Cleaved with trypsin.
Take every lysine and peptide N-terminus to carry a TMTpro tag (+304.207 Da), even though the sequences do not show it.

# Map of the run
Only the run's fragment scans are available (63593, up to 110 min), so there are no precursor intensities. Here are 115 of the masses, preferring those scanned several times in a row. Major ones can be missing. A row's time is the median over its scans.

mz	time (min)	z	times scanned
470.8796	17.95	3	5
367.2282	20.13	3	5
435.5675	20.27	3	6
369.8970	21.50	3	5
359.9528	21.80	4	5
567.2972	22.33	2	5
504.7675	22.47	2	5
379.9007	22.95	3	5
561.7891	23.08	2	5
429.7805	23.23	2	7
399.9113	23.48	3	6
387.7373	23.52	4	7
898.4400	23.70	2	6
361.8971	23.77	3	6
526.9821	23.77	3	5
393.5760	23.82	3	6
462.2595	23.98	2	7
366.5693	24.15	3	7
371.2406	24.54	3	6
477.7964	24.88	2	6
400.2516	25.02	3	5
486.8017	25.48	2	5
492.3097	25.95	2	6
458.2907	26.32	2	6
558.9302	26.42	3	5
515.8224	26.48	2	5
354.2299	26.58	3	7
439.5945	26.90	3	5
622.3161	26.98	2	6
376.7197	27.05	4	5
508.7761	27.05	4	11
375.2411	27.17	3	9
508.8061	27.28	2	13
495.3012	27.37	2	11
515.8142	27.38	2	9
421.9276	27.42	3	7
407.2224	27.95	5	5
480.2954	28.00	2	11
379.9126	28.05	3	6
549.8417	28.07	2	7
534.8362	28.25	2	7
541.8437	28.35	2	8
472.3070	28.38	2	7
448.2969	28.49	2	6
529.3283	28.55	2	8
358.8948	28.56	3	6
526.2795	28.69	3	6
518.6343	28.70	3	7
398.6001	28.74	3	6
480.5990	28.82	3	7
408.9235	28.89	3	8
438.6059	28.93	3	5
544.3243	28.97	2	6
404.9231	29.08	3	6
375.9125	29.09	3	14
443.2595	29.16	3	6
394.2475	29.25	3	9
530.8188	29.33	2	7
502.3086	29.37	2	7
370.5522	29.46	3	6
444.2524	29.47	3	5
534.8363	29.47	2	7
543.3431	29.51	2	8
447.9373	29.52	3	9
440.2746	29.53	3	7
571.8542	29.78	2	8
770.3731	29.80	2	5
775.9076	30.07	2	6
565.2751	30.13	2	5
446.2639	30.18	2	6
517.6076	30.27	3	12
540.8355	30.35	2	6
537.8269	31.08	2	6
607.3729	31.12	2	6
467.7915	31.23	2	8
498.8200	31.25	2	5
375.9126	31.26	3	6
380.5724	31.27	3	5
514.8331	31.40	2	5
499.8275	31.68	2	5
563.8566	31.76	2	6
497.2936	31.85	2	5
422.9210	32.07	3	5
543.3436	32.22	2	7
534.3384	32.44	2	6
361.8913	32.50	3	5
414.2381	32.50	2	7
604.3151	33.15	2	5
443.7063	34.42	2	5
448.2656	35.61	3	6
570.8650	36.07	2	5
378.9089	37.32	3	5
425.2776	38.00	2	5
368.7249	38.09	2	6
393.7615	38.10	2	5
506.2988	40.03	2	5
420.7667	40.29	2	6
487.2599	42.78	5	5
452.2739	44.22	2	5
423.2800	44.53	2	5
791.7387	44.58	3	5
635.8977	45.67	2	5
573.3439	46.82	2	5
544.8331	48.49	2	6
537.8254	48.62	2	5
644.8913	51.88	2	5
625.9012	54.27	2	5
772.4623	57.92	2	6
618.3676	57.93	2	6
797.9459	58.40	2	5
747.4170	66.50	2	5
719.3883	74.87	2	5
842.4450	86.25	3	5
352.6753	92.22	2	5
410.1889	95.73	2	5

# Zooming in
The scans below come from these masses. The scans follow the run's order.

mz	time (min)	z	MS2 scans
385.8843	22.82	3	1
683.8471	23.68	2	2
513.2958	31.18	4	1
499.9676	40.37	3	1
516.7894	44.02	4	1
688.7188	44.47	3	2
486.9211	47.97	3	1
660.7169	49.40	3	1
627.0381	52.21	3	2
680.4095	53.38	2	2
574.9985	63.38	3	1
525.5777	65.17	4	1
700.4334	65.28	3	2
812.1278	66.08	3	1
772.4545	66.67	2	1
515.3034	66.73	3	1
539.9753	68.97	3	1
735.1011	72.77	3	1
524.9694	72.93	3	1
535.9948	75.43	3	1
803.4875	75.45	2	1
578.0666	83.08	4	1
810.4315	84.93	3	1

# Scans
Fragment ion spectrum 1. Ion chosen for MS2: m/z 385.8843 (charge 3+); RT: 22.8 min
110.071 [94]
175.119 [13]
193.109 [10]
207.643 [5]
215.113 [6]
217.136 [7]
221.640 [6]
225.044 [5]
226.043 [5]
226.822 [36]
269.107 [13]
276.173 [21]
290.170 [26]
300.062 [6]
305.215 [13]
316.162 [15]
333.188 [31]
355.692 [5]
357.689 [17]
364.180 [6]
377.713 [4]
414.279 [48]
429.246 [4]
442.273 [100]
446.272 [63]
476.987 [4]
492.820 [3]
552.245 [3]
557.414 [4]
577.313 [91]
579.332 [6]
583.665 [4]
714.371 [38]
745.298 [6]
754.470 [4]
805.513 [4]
Labelled peaks:
* 175.119 = y1 +R
* 333.188 = y3 +TG
* 446.272 = y4 +I
* 577.313 = y5 +M
* 193.109 = y5+++
* 714.371 = y6 +H
* 357.689 = y6++
* 442.273 = b1 +H
* 221.640 = b1++
* 579.332 = b2 +H
* 290.170 = b2++
* 355.692 = b3++ +M
* 215.113 = y2-NH3
* 316.162 = y3-NH3
* 429.246 = y4-NH3
* 414.279 = a1
* 269.107 = HM internal
* 110.071 = imm(H)
* 305.215 = cleaved tag
Candidates, best first:
  HHMITGR, probability 99%

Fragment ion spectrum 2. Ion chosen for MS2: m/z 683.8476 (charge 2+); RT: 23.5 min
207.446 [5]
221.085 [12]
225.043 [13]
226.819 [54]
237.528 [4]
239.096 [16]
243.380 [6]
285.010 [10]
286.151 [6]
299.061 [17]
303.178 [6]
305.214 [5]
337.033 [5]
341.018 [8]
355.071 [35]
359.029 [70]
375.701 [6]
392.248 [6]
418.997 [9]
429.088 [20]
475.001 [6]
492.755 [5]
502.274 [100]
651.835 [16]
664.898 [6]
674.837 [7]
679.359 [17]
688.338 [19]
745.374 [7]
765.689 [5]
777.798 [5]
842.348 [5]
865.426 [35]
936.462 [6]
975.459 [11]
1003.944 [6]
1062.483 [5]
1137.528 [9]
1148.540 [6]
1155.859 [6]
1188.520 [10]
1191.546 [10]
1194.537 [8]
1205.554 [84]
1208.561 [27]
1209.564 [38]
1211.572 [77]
Labelled peaks:
* 303.178 = y3 +AGR
* 502.274 = y5 +AQ
* 688.338 = y7 +AD
* 975.459 = y10 +GTE
* 392.248 = b1 +S
* 679.359 = b4 +GTE
* 865.426 = b6 +AD
* 936.462 = b7 +A
* 286.151 = y3-NH3
* 674.837 = precursor-H2O++
* 305.214 = cleaved tag
Candidates, best first:
  SGTEADAQAGR, probability 99%

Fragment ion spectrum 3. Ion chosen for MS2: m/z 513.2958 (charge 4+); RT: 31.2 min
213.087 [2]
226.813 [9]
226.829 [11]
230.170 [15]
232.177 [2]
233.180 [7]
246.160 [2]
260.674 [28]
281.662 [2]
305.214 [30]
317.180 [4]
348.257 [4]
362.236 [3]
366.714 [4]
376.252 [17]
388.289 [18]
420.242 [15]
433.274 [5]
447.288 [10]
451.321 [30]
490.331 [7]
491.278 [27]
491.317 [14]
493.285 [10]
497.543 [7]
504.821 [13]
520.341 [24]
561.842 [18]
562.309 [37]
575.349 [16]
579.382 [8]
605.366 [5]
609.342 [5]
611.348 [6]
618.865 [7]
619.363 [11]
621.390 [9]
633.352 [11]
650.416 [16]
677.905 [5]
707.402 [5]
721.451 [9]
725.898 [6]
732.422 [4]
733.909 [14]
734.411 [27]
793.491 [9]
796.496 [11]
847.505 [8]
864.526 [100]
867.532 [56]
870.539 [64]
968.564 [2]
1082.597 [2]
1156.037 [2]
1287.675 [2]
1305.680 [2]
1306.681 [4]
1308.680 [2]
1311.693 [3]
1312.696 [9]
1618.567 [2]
Labelled peaks:
* 451.321 = y1 +K
* 376.252 = b1 +A
* 447.288 = b2 +A
* 562.309 = b3 +D
* 633.352 = b4 +A
* 707.402 = b10++
* 348.257 = a1
* 305.214 = cleaved tag
Candidates, best first:
  AADALRLPDWDAK, probability 98%

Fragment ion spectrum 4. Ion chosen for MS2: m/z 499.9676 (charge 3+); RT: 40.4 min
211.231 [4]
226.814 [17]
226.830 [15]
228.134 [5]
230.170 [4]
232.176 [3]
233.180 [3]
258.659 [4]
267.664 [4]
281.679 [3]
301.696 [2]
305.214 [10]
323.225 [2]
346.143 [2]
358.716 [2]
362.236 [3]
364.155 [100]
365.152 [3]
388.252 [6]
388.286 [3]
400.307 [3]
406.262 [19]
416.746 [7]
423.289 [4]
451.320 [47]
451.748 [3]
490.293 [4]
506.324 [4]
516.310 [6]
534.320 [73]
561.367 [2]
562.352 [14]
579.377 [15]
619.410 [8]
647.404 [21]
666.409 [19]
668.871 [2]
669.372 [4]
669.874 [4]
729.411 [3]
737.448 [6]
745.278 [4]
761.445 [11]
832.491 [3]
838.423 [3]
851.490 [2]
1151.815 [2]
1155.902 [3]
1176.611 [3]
Labelled peaks:
* 451.320 = y1 +K
* 579.377 = y2 +Q
* 666.409 = y3 +S
* 737.448 = y4 +A
* 851.490 = y5 +N
* 406.262 = b1 +T
* 534.320 = b2 +Q
* 647.404 = b3 +I
* 761.445 = b4 +N
* 832.491 = b5 +A
* 561.367 = y2-H2O
* 562.352 = y2-NH3
* 281.679 = y2-NH3++
* 516.310 = b2-H2O
* 506.324 = a2
* 619.410 = a3
* 228.134 = IN internal
* 305.214 = cleaved tag
Candidates, best first:
  TQINASQK, probability 99%

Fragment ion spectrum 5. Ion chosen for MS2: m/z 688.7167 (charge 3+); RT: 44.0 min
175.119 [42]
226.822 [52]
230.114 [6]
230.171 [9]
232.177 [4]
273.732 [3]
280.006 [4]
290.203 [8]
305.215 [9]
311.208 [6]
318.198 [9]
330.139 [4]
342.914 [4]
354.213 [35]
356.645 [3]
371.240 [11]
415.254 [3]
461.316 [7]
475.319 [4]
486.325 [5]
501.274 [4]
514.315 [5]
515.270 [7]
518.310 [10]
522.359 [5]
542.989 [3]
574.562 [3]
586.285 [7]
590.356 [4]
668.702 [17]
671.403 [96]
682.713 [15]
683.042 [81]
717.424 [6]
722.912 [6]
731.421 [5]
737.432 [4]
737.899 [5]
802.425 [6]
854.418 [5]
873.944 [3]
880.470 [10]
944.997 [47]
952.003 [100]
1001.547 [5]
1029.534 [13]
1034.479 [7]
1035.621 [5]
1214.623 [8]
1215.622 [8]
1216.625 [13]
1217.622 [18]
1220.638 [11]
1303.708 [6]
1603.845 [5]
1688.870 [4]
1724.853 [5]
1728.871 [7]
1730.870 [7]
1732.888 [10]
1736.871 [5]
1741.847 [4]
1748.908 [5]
Labelled peaks:
* 175.119 = y1 +R
* 1035.621 = y6
* 518.310 = y6++
* 737.899 = y9++ +FYE
* 1603.845 = y10 +E
* 802.425 = y10++
* 461.316 = b1 +R
* 590.356 = b2 +E
* 737.432 = b3 +F
* 1029.534 = b5 +YE
* 515.270 = b5++
* 731.421 = b6++ +K
* 586.285 = y5-NH3
* 722.912 = b6-NH3++
* 682.713 = precursor-H2O+++
* 683.042 = precursor-NH3+++
* 305.215 = cleaved tag
Candidates, best first:
  REFYEKPTTER, probability 99%

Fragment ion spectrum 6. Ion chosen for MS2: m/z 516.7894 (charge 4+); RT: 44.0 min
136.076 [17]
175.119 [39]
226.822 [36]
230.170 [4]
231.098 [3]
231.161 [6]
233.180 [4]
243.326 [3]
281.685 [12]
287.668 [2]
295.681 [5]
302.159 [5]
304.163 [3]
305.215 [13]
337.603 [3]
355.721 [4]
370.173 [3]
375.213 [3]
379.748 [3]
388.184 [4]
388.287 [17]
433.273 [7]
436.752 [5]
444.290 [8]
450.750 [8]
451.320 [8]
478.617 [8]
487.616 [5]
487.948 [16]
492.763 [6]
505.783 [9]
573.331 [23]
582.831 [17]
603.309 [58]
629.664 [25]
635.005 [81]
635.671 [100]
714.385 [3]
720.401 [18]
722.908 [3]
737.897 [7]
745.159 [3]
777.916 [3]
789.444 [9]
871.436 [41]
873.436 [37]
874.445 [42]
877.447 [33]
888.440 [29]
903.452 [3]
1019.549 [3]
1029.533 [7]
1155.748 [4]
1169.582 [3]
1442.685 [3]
Same neutral mass as scan 5, at another charge and at about the same time. Recurring here: scan 5's b5, y1 and y9++.
Labelled peaks:
* 175.119 = y1 +R
* 304.163 = y2 +E
* 603.309 = y5 +PTT
* 302.159 = y5++
* 582.831 = y7++ +EK
* 737.897 = y9++ +FY
* 231.161 = b1++ +R
* 295.681 = b2++ +E
* 450.750 = b4++ +FY
* 1029.533 = b5 +E
* 487.948 = b6+++ +K
* 388.184 = y3-NH3
* 573.331 = b2-NH3
* 720.401 = b3-NH3
* 722.908 = b6-NH3++
* 136.076 = imm(Y)
* 305.215 = cleaved tag
Candidates, best first:
  REFYEKPTTER, probability 99%

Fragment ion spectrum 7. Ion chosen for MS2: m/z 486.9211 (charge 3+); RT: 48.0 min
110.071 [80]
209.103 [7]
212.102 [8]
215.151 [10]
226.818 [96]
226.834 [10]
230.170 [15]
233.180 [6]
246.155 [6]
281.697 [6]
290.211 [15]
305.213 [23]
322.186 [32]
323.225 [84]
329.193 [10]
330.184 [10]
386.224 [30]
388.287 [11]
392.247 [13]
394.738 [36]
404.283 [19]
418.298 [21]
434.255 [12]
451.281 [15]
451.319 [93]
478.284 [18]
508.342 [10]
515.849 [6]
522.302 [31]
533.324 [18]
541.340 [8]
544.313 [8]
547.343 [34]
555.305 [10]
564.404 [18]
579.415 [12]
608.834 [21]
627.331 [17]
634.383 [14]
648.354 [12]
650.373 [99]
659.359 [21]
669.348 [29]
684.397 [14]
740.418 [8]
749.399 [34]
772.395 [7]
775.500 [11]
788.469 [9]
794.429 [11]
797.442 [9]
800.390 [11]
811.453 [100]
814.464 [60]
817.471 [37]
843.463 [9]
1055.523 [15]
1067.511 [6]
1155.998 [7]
Labelled peaks:
* 246.155 = y2 +AR
* 522.302 = y4 +YL
* 659.359 = y5 +H
* 330.184 = y5++
* 1067.511 = y8 +YNM
* 392.247 = b1 +S
* 555.305 = b2 +Y
* 669.348 = b3 +N
* 800.390 = b4 +M
* 772.395 = a4
* 110.071 = imm(H)
* 305.213 = cleaved tag
Candidates, best first:
  SYNMHYLAR, probability 99%

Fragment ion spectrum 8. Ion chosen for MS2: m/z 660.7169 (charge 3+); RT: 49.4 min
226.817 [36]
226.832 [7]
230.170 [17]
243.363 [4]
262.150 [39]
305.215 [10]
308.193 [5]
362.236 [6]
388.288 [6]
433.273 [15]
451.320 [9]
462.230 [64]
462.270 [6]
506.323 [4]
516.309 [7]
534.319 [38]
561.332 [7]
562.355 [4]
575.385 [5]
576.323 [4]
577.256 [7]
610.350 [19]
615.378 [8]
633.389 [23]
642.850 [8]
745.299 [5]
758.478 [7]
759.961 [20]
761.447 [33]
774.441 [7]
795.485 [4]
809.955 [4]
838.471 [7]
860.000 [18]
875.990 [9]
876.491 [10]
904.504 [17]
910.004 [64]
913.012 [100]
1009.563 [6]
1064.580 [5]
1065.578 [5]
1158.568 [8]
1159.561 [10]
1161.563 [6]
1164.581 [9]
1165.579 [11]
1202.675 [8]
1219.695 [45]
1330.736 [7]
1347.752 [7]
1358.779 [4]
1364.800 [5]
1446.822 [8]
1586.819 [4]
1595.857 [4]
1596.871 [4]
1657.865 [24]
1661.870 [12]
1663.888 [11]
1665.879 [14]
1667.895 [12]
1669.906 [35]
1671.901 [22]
Labelled peaks:
* 262.150 = y2 +SR
* 462.230 = y4 +AE
* 577.256 = y5 +D
* 1009.563 = y6 +K
* 1219.695 = y8 +PL
* 610.350 = y8++
* 1347.752 = y9 +Q
* 1446.822 = y10 +V
* 774.441 = y11++ +T
* 809.955 = y12++ +A
* 362.236 = b1 +G
* 433.273 = b2 +A
* 534.319 = b3 +T
* 633.389 = b4 +V
* 761.447 = b5 +Q
* 759.961 = b9++
* 795.485 = b10++ +A
* 860.000 = b11++ +E
* 1202.675 = y8-NH3
* 1330.736 = y9-NH3
* 516.309 = b3-H2O
* 615.378 = b4-H2O
* 506.323 = a3
* 758.478 = PLKD internal
* 305.215 = cleaved tag
Candidates, best first:
  GATVQPLKDAESR, probability 99%

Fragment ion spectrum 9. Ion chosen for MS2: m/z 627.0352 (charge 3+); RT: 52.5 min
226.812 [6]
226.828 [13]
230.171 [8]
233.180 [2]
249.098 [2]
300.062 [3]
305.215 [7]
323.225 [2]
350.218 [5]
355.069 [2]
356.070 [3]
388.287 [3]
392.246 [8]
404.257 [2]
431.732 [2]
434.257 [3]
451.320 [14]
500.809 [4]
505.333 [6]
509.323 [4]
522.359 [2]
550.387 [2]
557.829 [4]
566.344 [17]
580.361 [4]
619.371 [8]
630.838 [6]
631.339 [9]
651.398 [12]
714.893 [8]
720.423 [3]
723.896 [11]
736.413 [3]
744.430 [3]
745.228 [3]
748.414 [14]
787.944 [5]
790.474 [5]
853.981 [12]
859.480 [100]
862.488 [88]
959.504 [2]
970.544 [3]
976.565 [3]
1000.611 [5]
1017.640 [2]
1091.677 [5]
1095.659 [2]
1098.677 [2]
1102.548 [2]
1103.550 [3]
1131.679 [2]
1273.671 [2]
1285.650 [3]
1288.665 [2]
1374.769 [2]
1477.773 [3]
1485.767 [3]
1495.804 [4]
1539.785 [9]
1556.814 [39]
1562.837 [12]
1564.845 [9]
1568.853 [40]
Labelled peaks:
* 451.320 = y1 +K
* 580.361 = y2 +E
* 651.398 = y3 +A
* 404.257 = y4++ +R
* 1017.640 = y6 +PL
* 509.323 = y6++
* 1131.679 = y7 +N
* 566.344 = y7++
* 1374.769 = y9 +NE
* 744.430 = y10++ +I
* 392.246 = b1 +S
* 505.333 = b2 +I
* 619.371 = b3 +N
* 748.414 = b4 +E
* 959.504 = b6 +NP
* 714.893 = b10++
* 790.474 = y4-NH3
* 1000.611 = y6-NH3
* 500.809 = y6-NH3++
* 557.829 = y7-NH3++
* 720.423 = a4
* 305.215 = cleaved tag
Candidates, best first:
  SINENPLRAEK, probability 95%

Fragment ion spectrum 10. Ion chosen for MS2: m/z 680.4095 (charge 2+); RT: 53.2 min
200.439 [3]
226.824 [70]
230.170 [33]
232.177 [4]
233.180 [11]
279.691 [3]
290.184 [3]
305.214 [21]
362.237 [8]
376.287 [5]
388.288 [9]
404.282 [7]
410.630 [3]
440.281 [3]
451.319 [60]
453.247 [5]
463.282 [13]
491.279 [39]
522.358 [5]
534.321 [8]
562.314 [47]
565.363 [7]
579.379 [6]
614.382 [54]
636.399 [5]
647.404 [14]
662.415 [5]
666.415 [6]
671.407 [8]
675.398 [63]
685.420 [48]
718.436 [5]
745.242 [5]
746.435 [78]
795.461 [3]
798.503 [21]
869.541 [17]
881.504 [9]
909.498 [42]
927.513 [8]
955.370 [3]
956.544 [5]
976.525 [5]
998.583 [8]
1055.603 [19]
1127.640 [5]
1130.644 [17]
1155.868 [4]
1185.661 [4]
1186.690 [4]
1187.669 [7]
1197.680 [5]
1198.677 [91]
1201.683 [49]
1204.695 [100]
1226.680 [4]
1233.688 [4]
Labelled peaks:
* 451.319 = y1 +K
* 614.382 = y2 +Y
* 685.420 = y3 +A
* 798.503 = y4 +L
* 869.541 = y5 +A
* 998.583 = y6 +E
* 362.237 = b1 +G
* 491.279 = b2 +E
* 562.314 = b3 +A
* 675.398 = b4 +L
* 746.435 = b5 +A
* 909.498 = b6 +Y
* 463.282 = a2
* 534.321 = a3
* 647.404 = a4
* 718.436 = a5
* 881.504 = a6
* 671.407 = precursor-H2O++
* 305.214 = cleaved tag
Candidates, best first:
  GEALAYK, probability 99%

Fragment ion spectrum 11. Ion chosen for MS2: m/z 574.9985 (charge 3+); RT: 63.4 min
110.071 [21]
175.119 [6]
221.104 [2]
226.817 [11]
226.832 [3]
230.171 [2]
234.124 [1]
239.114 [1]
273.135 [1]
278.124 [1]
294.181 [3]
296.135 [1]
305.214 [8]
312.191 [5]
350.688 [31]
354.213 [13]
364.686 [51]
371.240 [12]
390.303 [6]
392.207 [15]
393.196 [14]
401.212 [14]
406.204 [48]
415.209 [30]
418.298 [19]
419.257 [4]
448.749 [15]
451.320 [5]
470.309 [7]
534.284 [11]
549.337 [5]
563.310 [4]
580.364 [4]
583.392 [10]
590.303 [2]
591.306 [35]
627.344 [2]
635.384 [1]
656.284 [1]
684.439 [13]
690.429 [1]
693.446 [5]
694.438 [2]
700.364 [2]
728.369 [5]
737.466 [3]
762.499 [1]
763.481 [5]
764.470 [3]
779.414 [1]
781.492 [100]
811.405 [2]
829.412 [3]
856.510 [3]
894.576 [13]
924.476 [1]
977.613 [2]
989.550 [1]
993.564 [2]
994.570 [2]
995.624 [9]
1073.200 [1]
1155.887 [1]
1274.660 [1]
Labelled peaks:
* 175.119 = y1 +R
* 371.240 = y3 +PV
* 470.309 = y4 +V
* 583.392 = y5 +L
* 684.439 = y6 +T
* 781.492 = y7 +P
* 894.576 = y8 +L
* 995.624 = y9 +T
* 419.257 = b1 +N
* 534.284 = b2 +N(deam)
* 591.306 = b3 +G
* 728.369 = b4 +H
* 364.686 = b4++
* 829.412 = b5 +T
* 415.209 = b5++
* 627.344 = b9++
* 354.213 = y3-NH3
* 763.481 = y7-H2O
* 764.470 = y7-NH3
* 977.613 = y9-H2O
* 811.405 = b5-H2O
* 406.204 = b5-H2O++
* 563.310 = a3
* 700.364 = a4
* 221.104 = HT-H2O internal
* 239.114 = HT internal
* 278.124 = GHT-H2O internal
* 294.181 = TLP-H2O internal
* 296.135 = GHT internal
* 312.191 = TLP internal
* 110.071 = imm(H)
* 305.214 = cleaved tag
Candidates, best first:
  NN(deam)GHTLPTLVPVR, probability 98%

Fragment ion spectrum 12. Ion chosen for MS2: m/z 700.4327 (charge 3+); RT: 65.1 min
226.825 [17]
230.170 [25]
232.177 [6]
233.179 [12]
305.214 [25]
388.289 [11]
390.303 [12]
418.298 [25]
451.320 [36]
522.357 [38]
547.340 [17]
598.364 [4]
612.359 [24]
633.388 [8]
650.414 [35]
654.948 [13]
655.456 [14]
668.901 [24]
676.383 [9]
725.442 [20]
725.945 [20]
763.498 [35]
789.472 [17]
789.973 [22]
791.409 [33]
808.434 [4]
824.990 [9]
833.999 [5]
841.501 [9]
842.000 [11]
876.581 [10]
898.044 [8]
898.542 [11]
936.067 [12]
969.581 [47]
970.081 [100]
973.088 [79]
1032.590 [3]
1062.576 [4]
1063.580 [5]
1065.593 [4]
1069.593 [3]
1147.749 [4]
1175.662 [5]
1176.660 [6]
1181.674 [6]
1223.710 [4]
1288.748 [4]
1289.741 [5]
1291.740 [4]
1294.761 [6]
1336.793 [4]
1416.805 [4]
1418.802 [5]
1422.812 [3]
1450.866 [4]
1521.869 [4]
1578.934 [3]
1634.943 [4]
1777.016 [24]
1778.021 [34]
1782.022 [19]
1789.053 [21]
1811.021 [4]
Labelled peaks:
* 451.320 = y1 +K
* 522.357 = y2 +A
* 650.414 = y3 +Q
* 763.498 = y4 +L
* 876.581 = y5 +I
* 654.948 = y6++ +K
* 841.501 = y9++ +EED
* 418.298 = b1 +I
* 547.340 = b2 +E
* 676.383 = b3 +E
* 791.409 = b4 +D
* 1223.710 = b5 +K
* 612.359 = b5++
* 1336.793 = b6 +I
* 668.901 = b6++
* 725.442 = b7++ +L
* 789.472 = b8++ +Q
* 824.990 = b9++ +A
* 633.388 = y3-NH3
* 390.303 = a1
* 305.214 = cleaved tag
* 655.456 = y6++ isotope
* 725.945 = b7++ isotope
* 789.973 = b8++ isotope
* 842.000 = y9++ isotope
Candidates, best first:
  IEEDKILQAK, probability 99%

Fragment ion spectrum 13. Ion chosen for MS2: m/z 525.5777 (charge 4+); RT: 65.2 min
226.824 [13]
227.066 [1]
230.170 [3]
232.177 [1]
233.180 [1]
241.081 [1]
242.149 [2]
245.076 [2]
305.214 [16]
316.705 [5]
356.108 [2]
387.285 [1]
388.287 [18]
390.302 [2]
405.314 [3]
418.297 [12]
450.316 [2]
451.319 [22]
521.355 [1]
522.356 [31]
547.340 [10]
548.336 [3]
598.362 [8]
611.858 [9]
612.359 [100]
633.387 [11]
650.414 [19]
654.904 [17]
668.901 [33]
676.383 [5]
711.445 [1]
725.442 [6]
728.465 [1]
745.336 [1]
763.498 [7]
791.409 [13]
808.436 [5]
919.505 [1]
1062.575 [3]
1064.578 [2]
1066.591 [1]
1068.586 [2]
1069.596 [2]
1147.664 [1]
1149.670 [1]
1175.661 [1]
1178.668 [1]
The same neutral mass as scan 12, in a different charge state and at about the same time. The peaks in common include that scan's b4, b5++, b6++, b7++, y1, y2, y3 and y4.
Labelled peaks:
* 451.319 = y1 +K
* 522.356 = y2 +A
* 650.414 = y3 +Q
* 763.498 = y4 +L
* 418.297 = b1 +I
* 547.340 = b2 +E
* 676.383 = b3 +E
* 791.409 = b4 +D
* 612.359 = b5++ +K
* 668.901 = b6++ +I
* 725.442 = b7++ +L
* 633.387 = y3-NH3
* 390.302 = a1
* 227.066 = ED-H2O internal
* 242.149 = LQ internal
* 245.076 = ED internal
* 548.336 = DK internal
* 305.214 = cleaved tag
Candidates, best first:
  IEEDKILQAK, probability 99%

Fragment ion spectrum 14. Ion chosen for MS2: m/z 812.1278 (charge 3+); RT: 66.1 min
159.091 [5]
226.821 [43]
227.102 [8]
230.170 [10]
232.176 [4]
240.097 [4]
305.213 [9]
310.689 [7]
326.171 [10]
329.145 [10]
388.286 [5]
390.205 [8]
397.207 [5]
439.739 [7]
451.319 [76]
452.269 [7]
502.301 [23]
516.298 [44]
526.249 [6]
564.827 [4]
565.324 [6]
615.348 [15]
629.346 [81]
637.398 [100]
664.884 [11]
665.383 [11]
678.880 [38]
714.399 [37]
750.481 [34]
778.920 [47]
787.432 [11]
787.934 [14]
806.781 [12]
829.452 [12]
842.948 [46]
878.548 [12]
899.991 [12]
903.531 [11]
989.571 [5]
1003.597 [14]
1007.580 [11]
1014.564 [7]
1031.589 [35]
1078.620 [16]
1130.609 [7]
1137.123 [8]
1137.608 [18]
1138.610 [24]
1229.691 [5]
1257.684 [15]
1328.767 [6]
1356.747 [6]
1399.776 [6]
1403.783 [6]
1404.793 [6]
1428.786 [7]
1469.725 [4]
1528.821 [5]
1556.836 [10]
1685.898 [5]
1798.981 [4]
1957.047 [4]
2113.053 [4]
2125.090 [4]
Labelled peaks:
* 451.319 = y1 +K
* 637.398 = y2 +W
* 750.481 = y3 +L
* 878.548 = y4 +Q
* 1007.580 = y5 +E
* 1078.620 = y6 +A
* 1403.783 = y9 +PEV
* 903.531 = b5
* 452.269 = b5++
* 1031.589 = b6 +Q
* 516.298 = b6++
* 564.827 = b7++ +P
* 1257.684 = b8 +E
* 629.346 = b8++
* 1356.747 = b9 +V
* 678.880 = b9++
* 714.399 = b10++ +A
* 1556.836 = b11 +E
* 778.920 = b11++
* 842.948 = b12++ +Q
* 310.689 = y2-NH3++
* 989.571 = y5-H2O
* 1957.047 = y14-NH3
* 1014.564 = b6-NH3
* 1003.597 = a6
* 1229.691 = a8
* 227.102 = PE internal
* 326.171 = PEV internal
* 329.145 = AEQ internal
* 397.207 = PEVA internal
* 526.249 = PEVAE internal
* 159.091 = imm(W)
* 305.213 = cleaved tag
* 565.324 = b7++ isotope
* 1404.793 = y9 isotope
Candidates, best first:
  RLNSQQPEVAEQLWK, probability 99%

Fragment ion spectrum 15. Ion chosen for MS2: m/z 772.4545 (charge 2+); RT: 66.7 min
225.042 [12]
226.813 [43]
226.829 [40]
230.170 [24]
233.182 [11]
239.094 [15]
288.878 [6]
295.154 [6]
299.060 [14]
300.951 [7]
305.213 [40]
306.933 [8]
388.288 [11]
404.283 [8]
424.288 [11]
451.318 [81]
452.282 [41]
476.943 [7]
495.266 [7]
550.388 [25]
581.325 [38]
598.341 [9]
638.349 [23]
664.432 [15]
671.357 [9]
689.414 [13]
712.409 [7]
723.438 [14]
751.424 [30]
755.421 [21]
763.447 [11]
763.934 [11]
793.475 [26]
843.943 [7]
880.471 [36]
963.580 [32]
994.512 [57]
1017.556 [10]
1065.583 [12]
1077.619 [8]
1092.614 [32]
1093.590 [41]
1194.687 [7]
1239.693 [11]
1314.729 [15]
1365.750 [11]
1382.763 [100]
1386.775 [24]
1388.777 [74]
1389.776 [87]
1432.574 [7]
Labelled peaks:
* 451.318 = y1 +K
* 550.388 = y2 +V
* 664.432 = y3 +N
* 793.475 = y4 +E
* 963.580 = y6 +GI
* 1092.614 = y7 +E
* 452.282 = b1 +F
* 581.325 = b2 +E
* 638.349 = b3 +G
* 751.424 = b4 +I
* 880.471 = b5 +E
* 994.512 = b6 +N
* 1093.590 = b7 +V
* 424.288 = a1
* 723.438 = a4
* 1065.583 = a7
* 763.447 = precursor-H2O++
* 763.934 = precursor-NH3++
* 305.213 = cleaved tag
Candidates, best first:
  FEGIENVK, probability 99%

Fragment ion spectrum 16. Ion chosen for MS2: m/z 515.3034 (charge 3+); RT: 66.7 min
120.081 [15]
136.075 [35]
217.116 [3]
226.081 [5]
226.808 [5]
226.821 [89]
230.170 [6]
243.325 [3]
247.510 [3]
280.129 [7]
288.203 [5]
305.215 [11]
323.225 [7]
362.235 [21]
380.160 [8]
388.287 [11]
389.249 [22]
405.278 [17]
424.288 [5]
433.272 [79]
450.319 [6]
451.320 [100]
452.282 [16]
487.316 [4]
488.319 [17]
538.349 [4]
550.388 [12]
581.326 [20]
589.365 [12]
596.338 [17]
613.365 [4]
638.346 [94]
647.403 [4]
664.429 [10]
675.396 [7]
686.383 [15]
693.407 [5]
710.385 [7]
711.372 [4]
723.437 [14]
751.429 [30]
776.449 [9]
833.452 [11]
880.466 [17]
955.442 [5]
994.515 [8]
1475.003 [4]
Same neutral mass as scan 15, in a different charge state and at about the same time. Recurring here: that scan's b2, b3, b4, b5, b6, y1, y2 and y3.
Labelled peaks:
* 451.320 = y1 +K
* 550.388 = y2 +V
* 664.429 = y3 +N
* 452.282 = b1 +F
* 581.326 = b2 +E
* 638.346 = b3 +G
* 751.429 = b4 +I
* 880.466 = b5 +E
* 994.515 = b6 +N
* 647.403 = y3-NH3
* 776.449 = y4-NH3
* 424.288 = a1
* 723.437 = a4
* 120.081 = imm(F)
* 305.215 = cleaved tag
Candidates, best first:
  FEGIENVK, probability 99%

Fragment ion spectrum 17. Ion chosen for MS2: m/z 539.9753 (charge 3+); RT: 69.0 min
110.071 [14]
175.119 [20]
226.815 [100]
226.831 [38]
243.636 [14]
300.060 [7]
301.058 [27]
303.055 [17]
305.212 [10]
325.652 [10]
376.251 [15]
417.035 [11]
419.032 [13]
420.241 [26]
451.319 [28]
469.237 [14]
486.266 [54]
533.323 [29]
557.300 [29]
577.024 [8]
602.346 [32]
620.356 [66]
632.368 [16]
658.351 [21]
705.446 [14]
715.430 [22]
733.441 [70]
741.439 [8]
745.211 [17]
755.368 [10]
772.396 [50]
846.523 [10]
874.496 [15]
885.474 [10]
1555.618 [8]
Labelled peaks:
* 175.119 = y1 +R
* 486.266 = y4 +PVD
* 243.636 = y4++
* 557.300 = y5 +A
* 658.351 = y6 +T
* 772.396 = y7 +N
* 885.474 = y8 +I
* 420.241 = b1 +D
* 533.323 = b2 +L
* 620.356 = b3 +S
* 733.441 = b4 +L
* 846.523 = b5 +I
* 469.237 = y4-NH3
* 755.368 = y7-NH3
* 602.346 = b3-H2O
* 715.430 = b4-H2O
* 705.446 = a4
* 305.212 = cleaved tag
Candidates, best first:
  DLSLINTAPVDR, probability 99%

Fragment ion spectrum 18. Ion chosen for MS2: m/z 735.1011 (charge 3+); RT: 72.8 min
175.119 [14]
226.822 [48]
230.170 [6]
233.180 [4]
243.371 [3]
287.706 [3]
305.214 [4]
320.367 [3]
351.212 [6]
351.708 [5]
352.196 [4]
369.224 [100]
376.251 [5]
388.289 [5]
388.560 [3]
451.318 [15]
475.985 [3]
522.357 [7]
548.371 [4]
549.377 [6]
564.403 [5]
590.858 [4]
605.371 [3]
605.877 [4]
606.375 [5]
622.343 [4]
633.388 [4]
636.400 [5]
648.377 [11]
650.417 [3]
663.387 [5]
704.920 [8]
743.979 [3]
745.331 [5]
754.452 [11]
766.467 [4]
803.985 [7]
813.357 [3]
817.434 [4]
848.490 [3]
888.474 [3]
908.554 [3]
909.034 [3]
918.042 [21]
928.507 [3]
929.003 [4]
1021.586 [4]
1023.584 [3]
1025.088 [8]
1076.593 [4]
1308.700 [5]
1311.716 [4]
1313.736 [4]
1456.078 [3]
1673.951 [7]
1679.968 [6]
Labelled peaks:
* 175.119 = y1 +R
* 369.224 = y3 +PP
* 908.554 = y8
* 1023.584 = y9 +D
* 376.251 = b1 +A
* 633.388 = b4 +SIG
* 590.858 = b6++ +KD
* 648.377 = b7++ +D
* 704.920 = b8++ +L
* 754.452 = b9++ +V
* 803.985 = b10++ +V
* 918.042 = b12++ +LD
* 351.212 = y3-H2O
* 352.196 = y3-NH3
* 909.034 = b12-H2O++
* 548.371 = a3
* 305.214 = cleaved tag
Candidates, best first:
  ASIGKDDLVVLDPPR, probability 99%

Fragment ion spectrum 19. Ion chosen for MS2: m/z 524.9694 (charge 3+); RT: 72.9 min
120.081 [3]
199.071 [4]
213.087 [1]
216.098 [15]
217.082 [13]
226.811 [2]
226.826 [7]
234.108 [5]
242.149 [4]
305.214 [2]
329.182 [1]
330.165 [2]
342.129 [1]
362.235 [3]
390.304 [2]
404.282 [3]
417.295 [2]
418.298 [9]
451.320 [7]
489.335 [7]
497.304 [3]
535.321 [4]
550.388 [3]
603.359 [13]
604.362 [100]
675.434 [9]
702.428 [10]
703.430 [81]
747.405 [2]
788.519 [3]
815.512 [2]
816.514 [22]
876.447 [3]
Labelled peaks:
* 451.320 = y1 +K
* 550.388 = y2 +V
* 404.282 = b1 +V
* 535.321 = b2 +M
* 747.405 = b4 +PD
* 876.447 = b5 +E
* 120.081 = imm(F)
* 305.214 = cleaved tag
Candidates, best first:
  VMPDEFVK, probability 90%

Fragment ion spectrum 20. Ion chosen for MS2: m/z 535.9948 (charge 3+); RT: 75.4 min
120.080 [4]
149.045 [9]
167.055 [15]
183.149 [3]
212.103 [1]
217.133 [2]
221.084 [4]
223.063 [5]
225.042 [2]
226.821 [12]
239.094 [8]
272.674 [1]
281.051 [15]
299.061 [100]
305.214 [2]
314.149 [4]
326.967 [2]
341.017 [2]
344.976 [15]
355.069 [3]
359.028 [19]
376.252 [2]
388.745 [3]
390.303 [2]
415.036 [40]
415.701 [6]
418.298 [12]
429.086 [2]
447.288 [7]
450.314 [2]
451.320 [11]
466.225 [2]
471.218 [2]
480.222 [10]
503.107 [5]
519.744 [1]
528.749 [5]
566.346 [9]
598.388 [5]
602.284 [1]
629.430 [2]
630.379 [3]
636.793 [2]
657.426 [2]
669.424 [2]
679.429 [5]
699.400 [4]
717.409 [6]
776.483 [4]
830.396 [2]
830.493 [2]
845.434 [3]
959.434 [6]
Labelled peaks:
* 451.320 = y1 +K
* 566.346 = y2 +D
* 679.429 = y3 +L
* 776.483 = y4 +P
* 388.745 = y4++
* 418.298 = b1 +I
* 630.379 = b3 +PD
* 717.409 = b4 +S
* 830.493 = b5 +L
* 699.400 = b4-H2O
* 390.303 = a1
* 305.214 = cleaved tag
Candidates, best first:
  IPDSLPLDK, probability 99%

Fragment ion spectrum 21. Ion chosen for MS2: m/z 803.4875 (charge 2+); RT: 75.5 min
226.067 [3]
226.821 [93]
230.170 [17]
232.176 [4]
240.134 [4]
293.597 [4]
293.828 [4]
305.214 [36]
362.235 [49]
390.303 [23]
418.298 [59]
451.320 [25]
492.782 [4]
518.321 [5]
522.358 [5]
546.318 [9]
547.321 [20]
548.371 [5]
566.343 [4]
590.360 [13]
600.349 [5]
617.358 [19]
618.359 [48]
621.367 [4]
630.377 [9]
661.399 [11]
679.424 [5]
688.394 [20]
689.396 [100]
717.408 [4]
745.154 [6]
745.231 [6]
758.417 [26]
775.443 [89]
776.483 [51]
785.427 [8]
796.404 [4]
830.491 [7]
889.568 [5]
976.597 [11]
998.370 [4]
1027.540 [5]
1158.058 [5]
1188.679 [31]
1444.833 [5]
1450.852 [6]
The same neutral mass as scan 20, in a different charge state and at about the same time. Shared peaks include that scan's b1, b3, b4, b5, y1, y2, y3 and y4.
Labelled peaks:
* 451.320 = y1 +K
* 566.343 = y2 +D
* 679.424 = y3 +L
* 776.483 = y4 +P
* 889.568 = y5 +L
* 976.597 = y6 +S
* 546.318 = y7++ +D
* 1188.679 = y8 +P
* 418.298 = b1 +I
* 630.377 = b3 +PD
* 717.408 = b4 +S
* 830.491 = b5 +L
* 390.303 = a1
* 305.214 = cleaved tag
Candidates, best first:
  IPDSLPLDK, probability 99%

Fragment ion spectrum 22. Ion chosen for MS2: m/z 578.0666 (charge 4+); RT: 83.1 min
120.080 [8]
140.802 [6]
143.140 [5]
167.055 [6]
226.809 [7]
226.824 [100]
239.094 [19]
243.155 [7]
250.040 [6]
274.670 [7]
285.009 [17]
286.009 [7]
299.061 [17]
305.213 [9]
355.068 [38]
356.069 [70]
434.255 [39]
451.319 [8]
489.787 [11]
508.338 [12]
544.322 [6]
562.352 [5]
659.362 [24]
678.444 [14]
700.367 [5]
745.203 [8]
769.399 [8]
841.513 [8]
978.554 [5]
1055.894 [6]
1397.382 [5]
Labelled peaks:
* 508.338 = y2 +KG
* 678.444 = y4 +GI
* 841.513 = y5 +Y
* 978.554 = y6 +H
* 489.787 = y6++
* 769.399 = y11++
* 434.255 = b1 +E
* 659.362 = b3 +PQ
* 305.213 = cleaved tag
Candidates, best first:
  EPQLDAMLEHYGIKG, probability 99%

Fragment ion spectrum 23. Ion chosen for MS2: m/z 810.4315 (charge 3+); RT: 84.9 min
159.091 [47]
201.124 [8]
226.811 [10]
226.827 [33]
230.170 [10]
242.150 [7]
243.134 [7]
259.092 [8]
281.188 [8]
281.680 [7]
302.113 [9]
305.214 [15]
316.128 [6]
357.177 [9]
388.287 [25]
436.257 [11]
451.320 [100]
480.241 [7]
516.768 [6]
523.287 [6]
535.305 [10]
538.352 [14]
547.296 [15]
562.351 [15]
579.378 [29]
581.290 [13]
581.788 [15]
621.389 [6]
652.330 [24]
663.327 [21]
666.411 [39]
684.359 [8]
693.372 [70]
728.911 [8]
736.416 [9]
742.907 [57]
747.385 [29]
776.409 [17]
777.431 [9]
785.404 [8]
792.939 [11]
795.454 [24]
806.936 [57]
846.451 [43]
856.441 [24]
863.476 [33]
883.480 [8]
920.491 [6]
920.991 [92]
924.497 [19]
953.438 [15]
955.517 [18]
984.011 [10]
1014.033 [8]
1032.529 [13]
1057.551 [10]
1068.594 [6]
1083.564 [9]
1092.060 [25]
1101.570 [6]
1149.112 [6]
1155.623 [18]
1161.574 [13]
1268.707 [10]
Labelled peaks:
* 547.296 = y4
* 684.359 = y5 +H
* 785.404 = y6 +T
* 856.441 = y7 +A
* 955.517 = y8 +V
* 1068.594 = y9 +L
* 1155.623 = y10 +S
* 1268.707 = y11 +I
* 535.305 = b2 +ET
* 747.385 = b4 +PD
* 846.451 = b5 +V
* 1032.529 = b6 +W
* 1161.574 = b7 +E
* 159.091 = imm(W)
* 305.214 = cleaved tag
Candidates, best first:
  ETPDVWEISLVATHPQFR, probability 99%

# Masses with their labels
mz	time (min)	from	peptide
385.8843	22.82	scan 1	HHMITGR
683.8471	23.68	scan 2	SGTEADAQAGR
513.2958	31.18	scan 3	AADALRLPDWDAK
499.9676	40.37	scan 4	TQINASQK
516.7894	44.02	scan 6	REFYEKPTTER
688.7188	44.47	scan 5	REFYEKPTTER
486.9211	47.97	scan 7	SYNMHYLAR
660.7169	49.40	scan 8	GATVQPLKDAESR
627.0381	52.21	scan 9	SINENPLRAEK
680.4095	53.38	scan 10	GEALAYK
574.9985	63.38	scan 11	NN(deam)GHTLPTLVPVR
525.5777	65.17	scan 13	IEEDKILQAK
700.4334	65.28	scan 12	IEEDKILQAK
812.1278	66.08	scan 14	RLNSQQPEVAEQLWK
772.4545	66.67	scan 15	FEGIENVK
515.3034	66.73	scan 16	FEGIENVK
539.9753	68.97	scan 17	DLSLINTAPVDR
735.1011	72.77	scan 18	ASIGKDDLVVLDPPR
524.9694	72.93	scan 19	VMPDEFVK
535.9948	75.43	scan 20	IPDSLPLDK
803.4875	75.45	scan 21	IPDSLPLDK
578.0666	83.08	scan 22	EPQLDAMLEHYGIKG
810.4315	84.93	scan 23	ETPDVWEISLVATHPQFR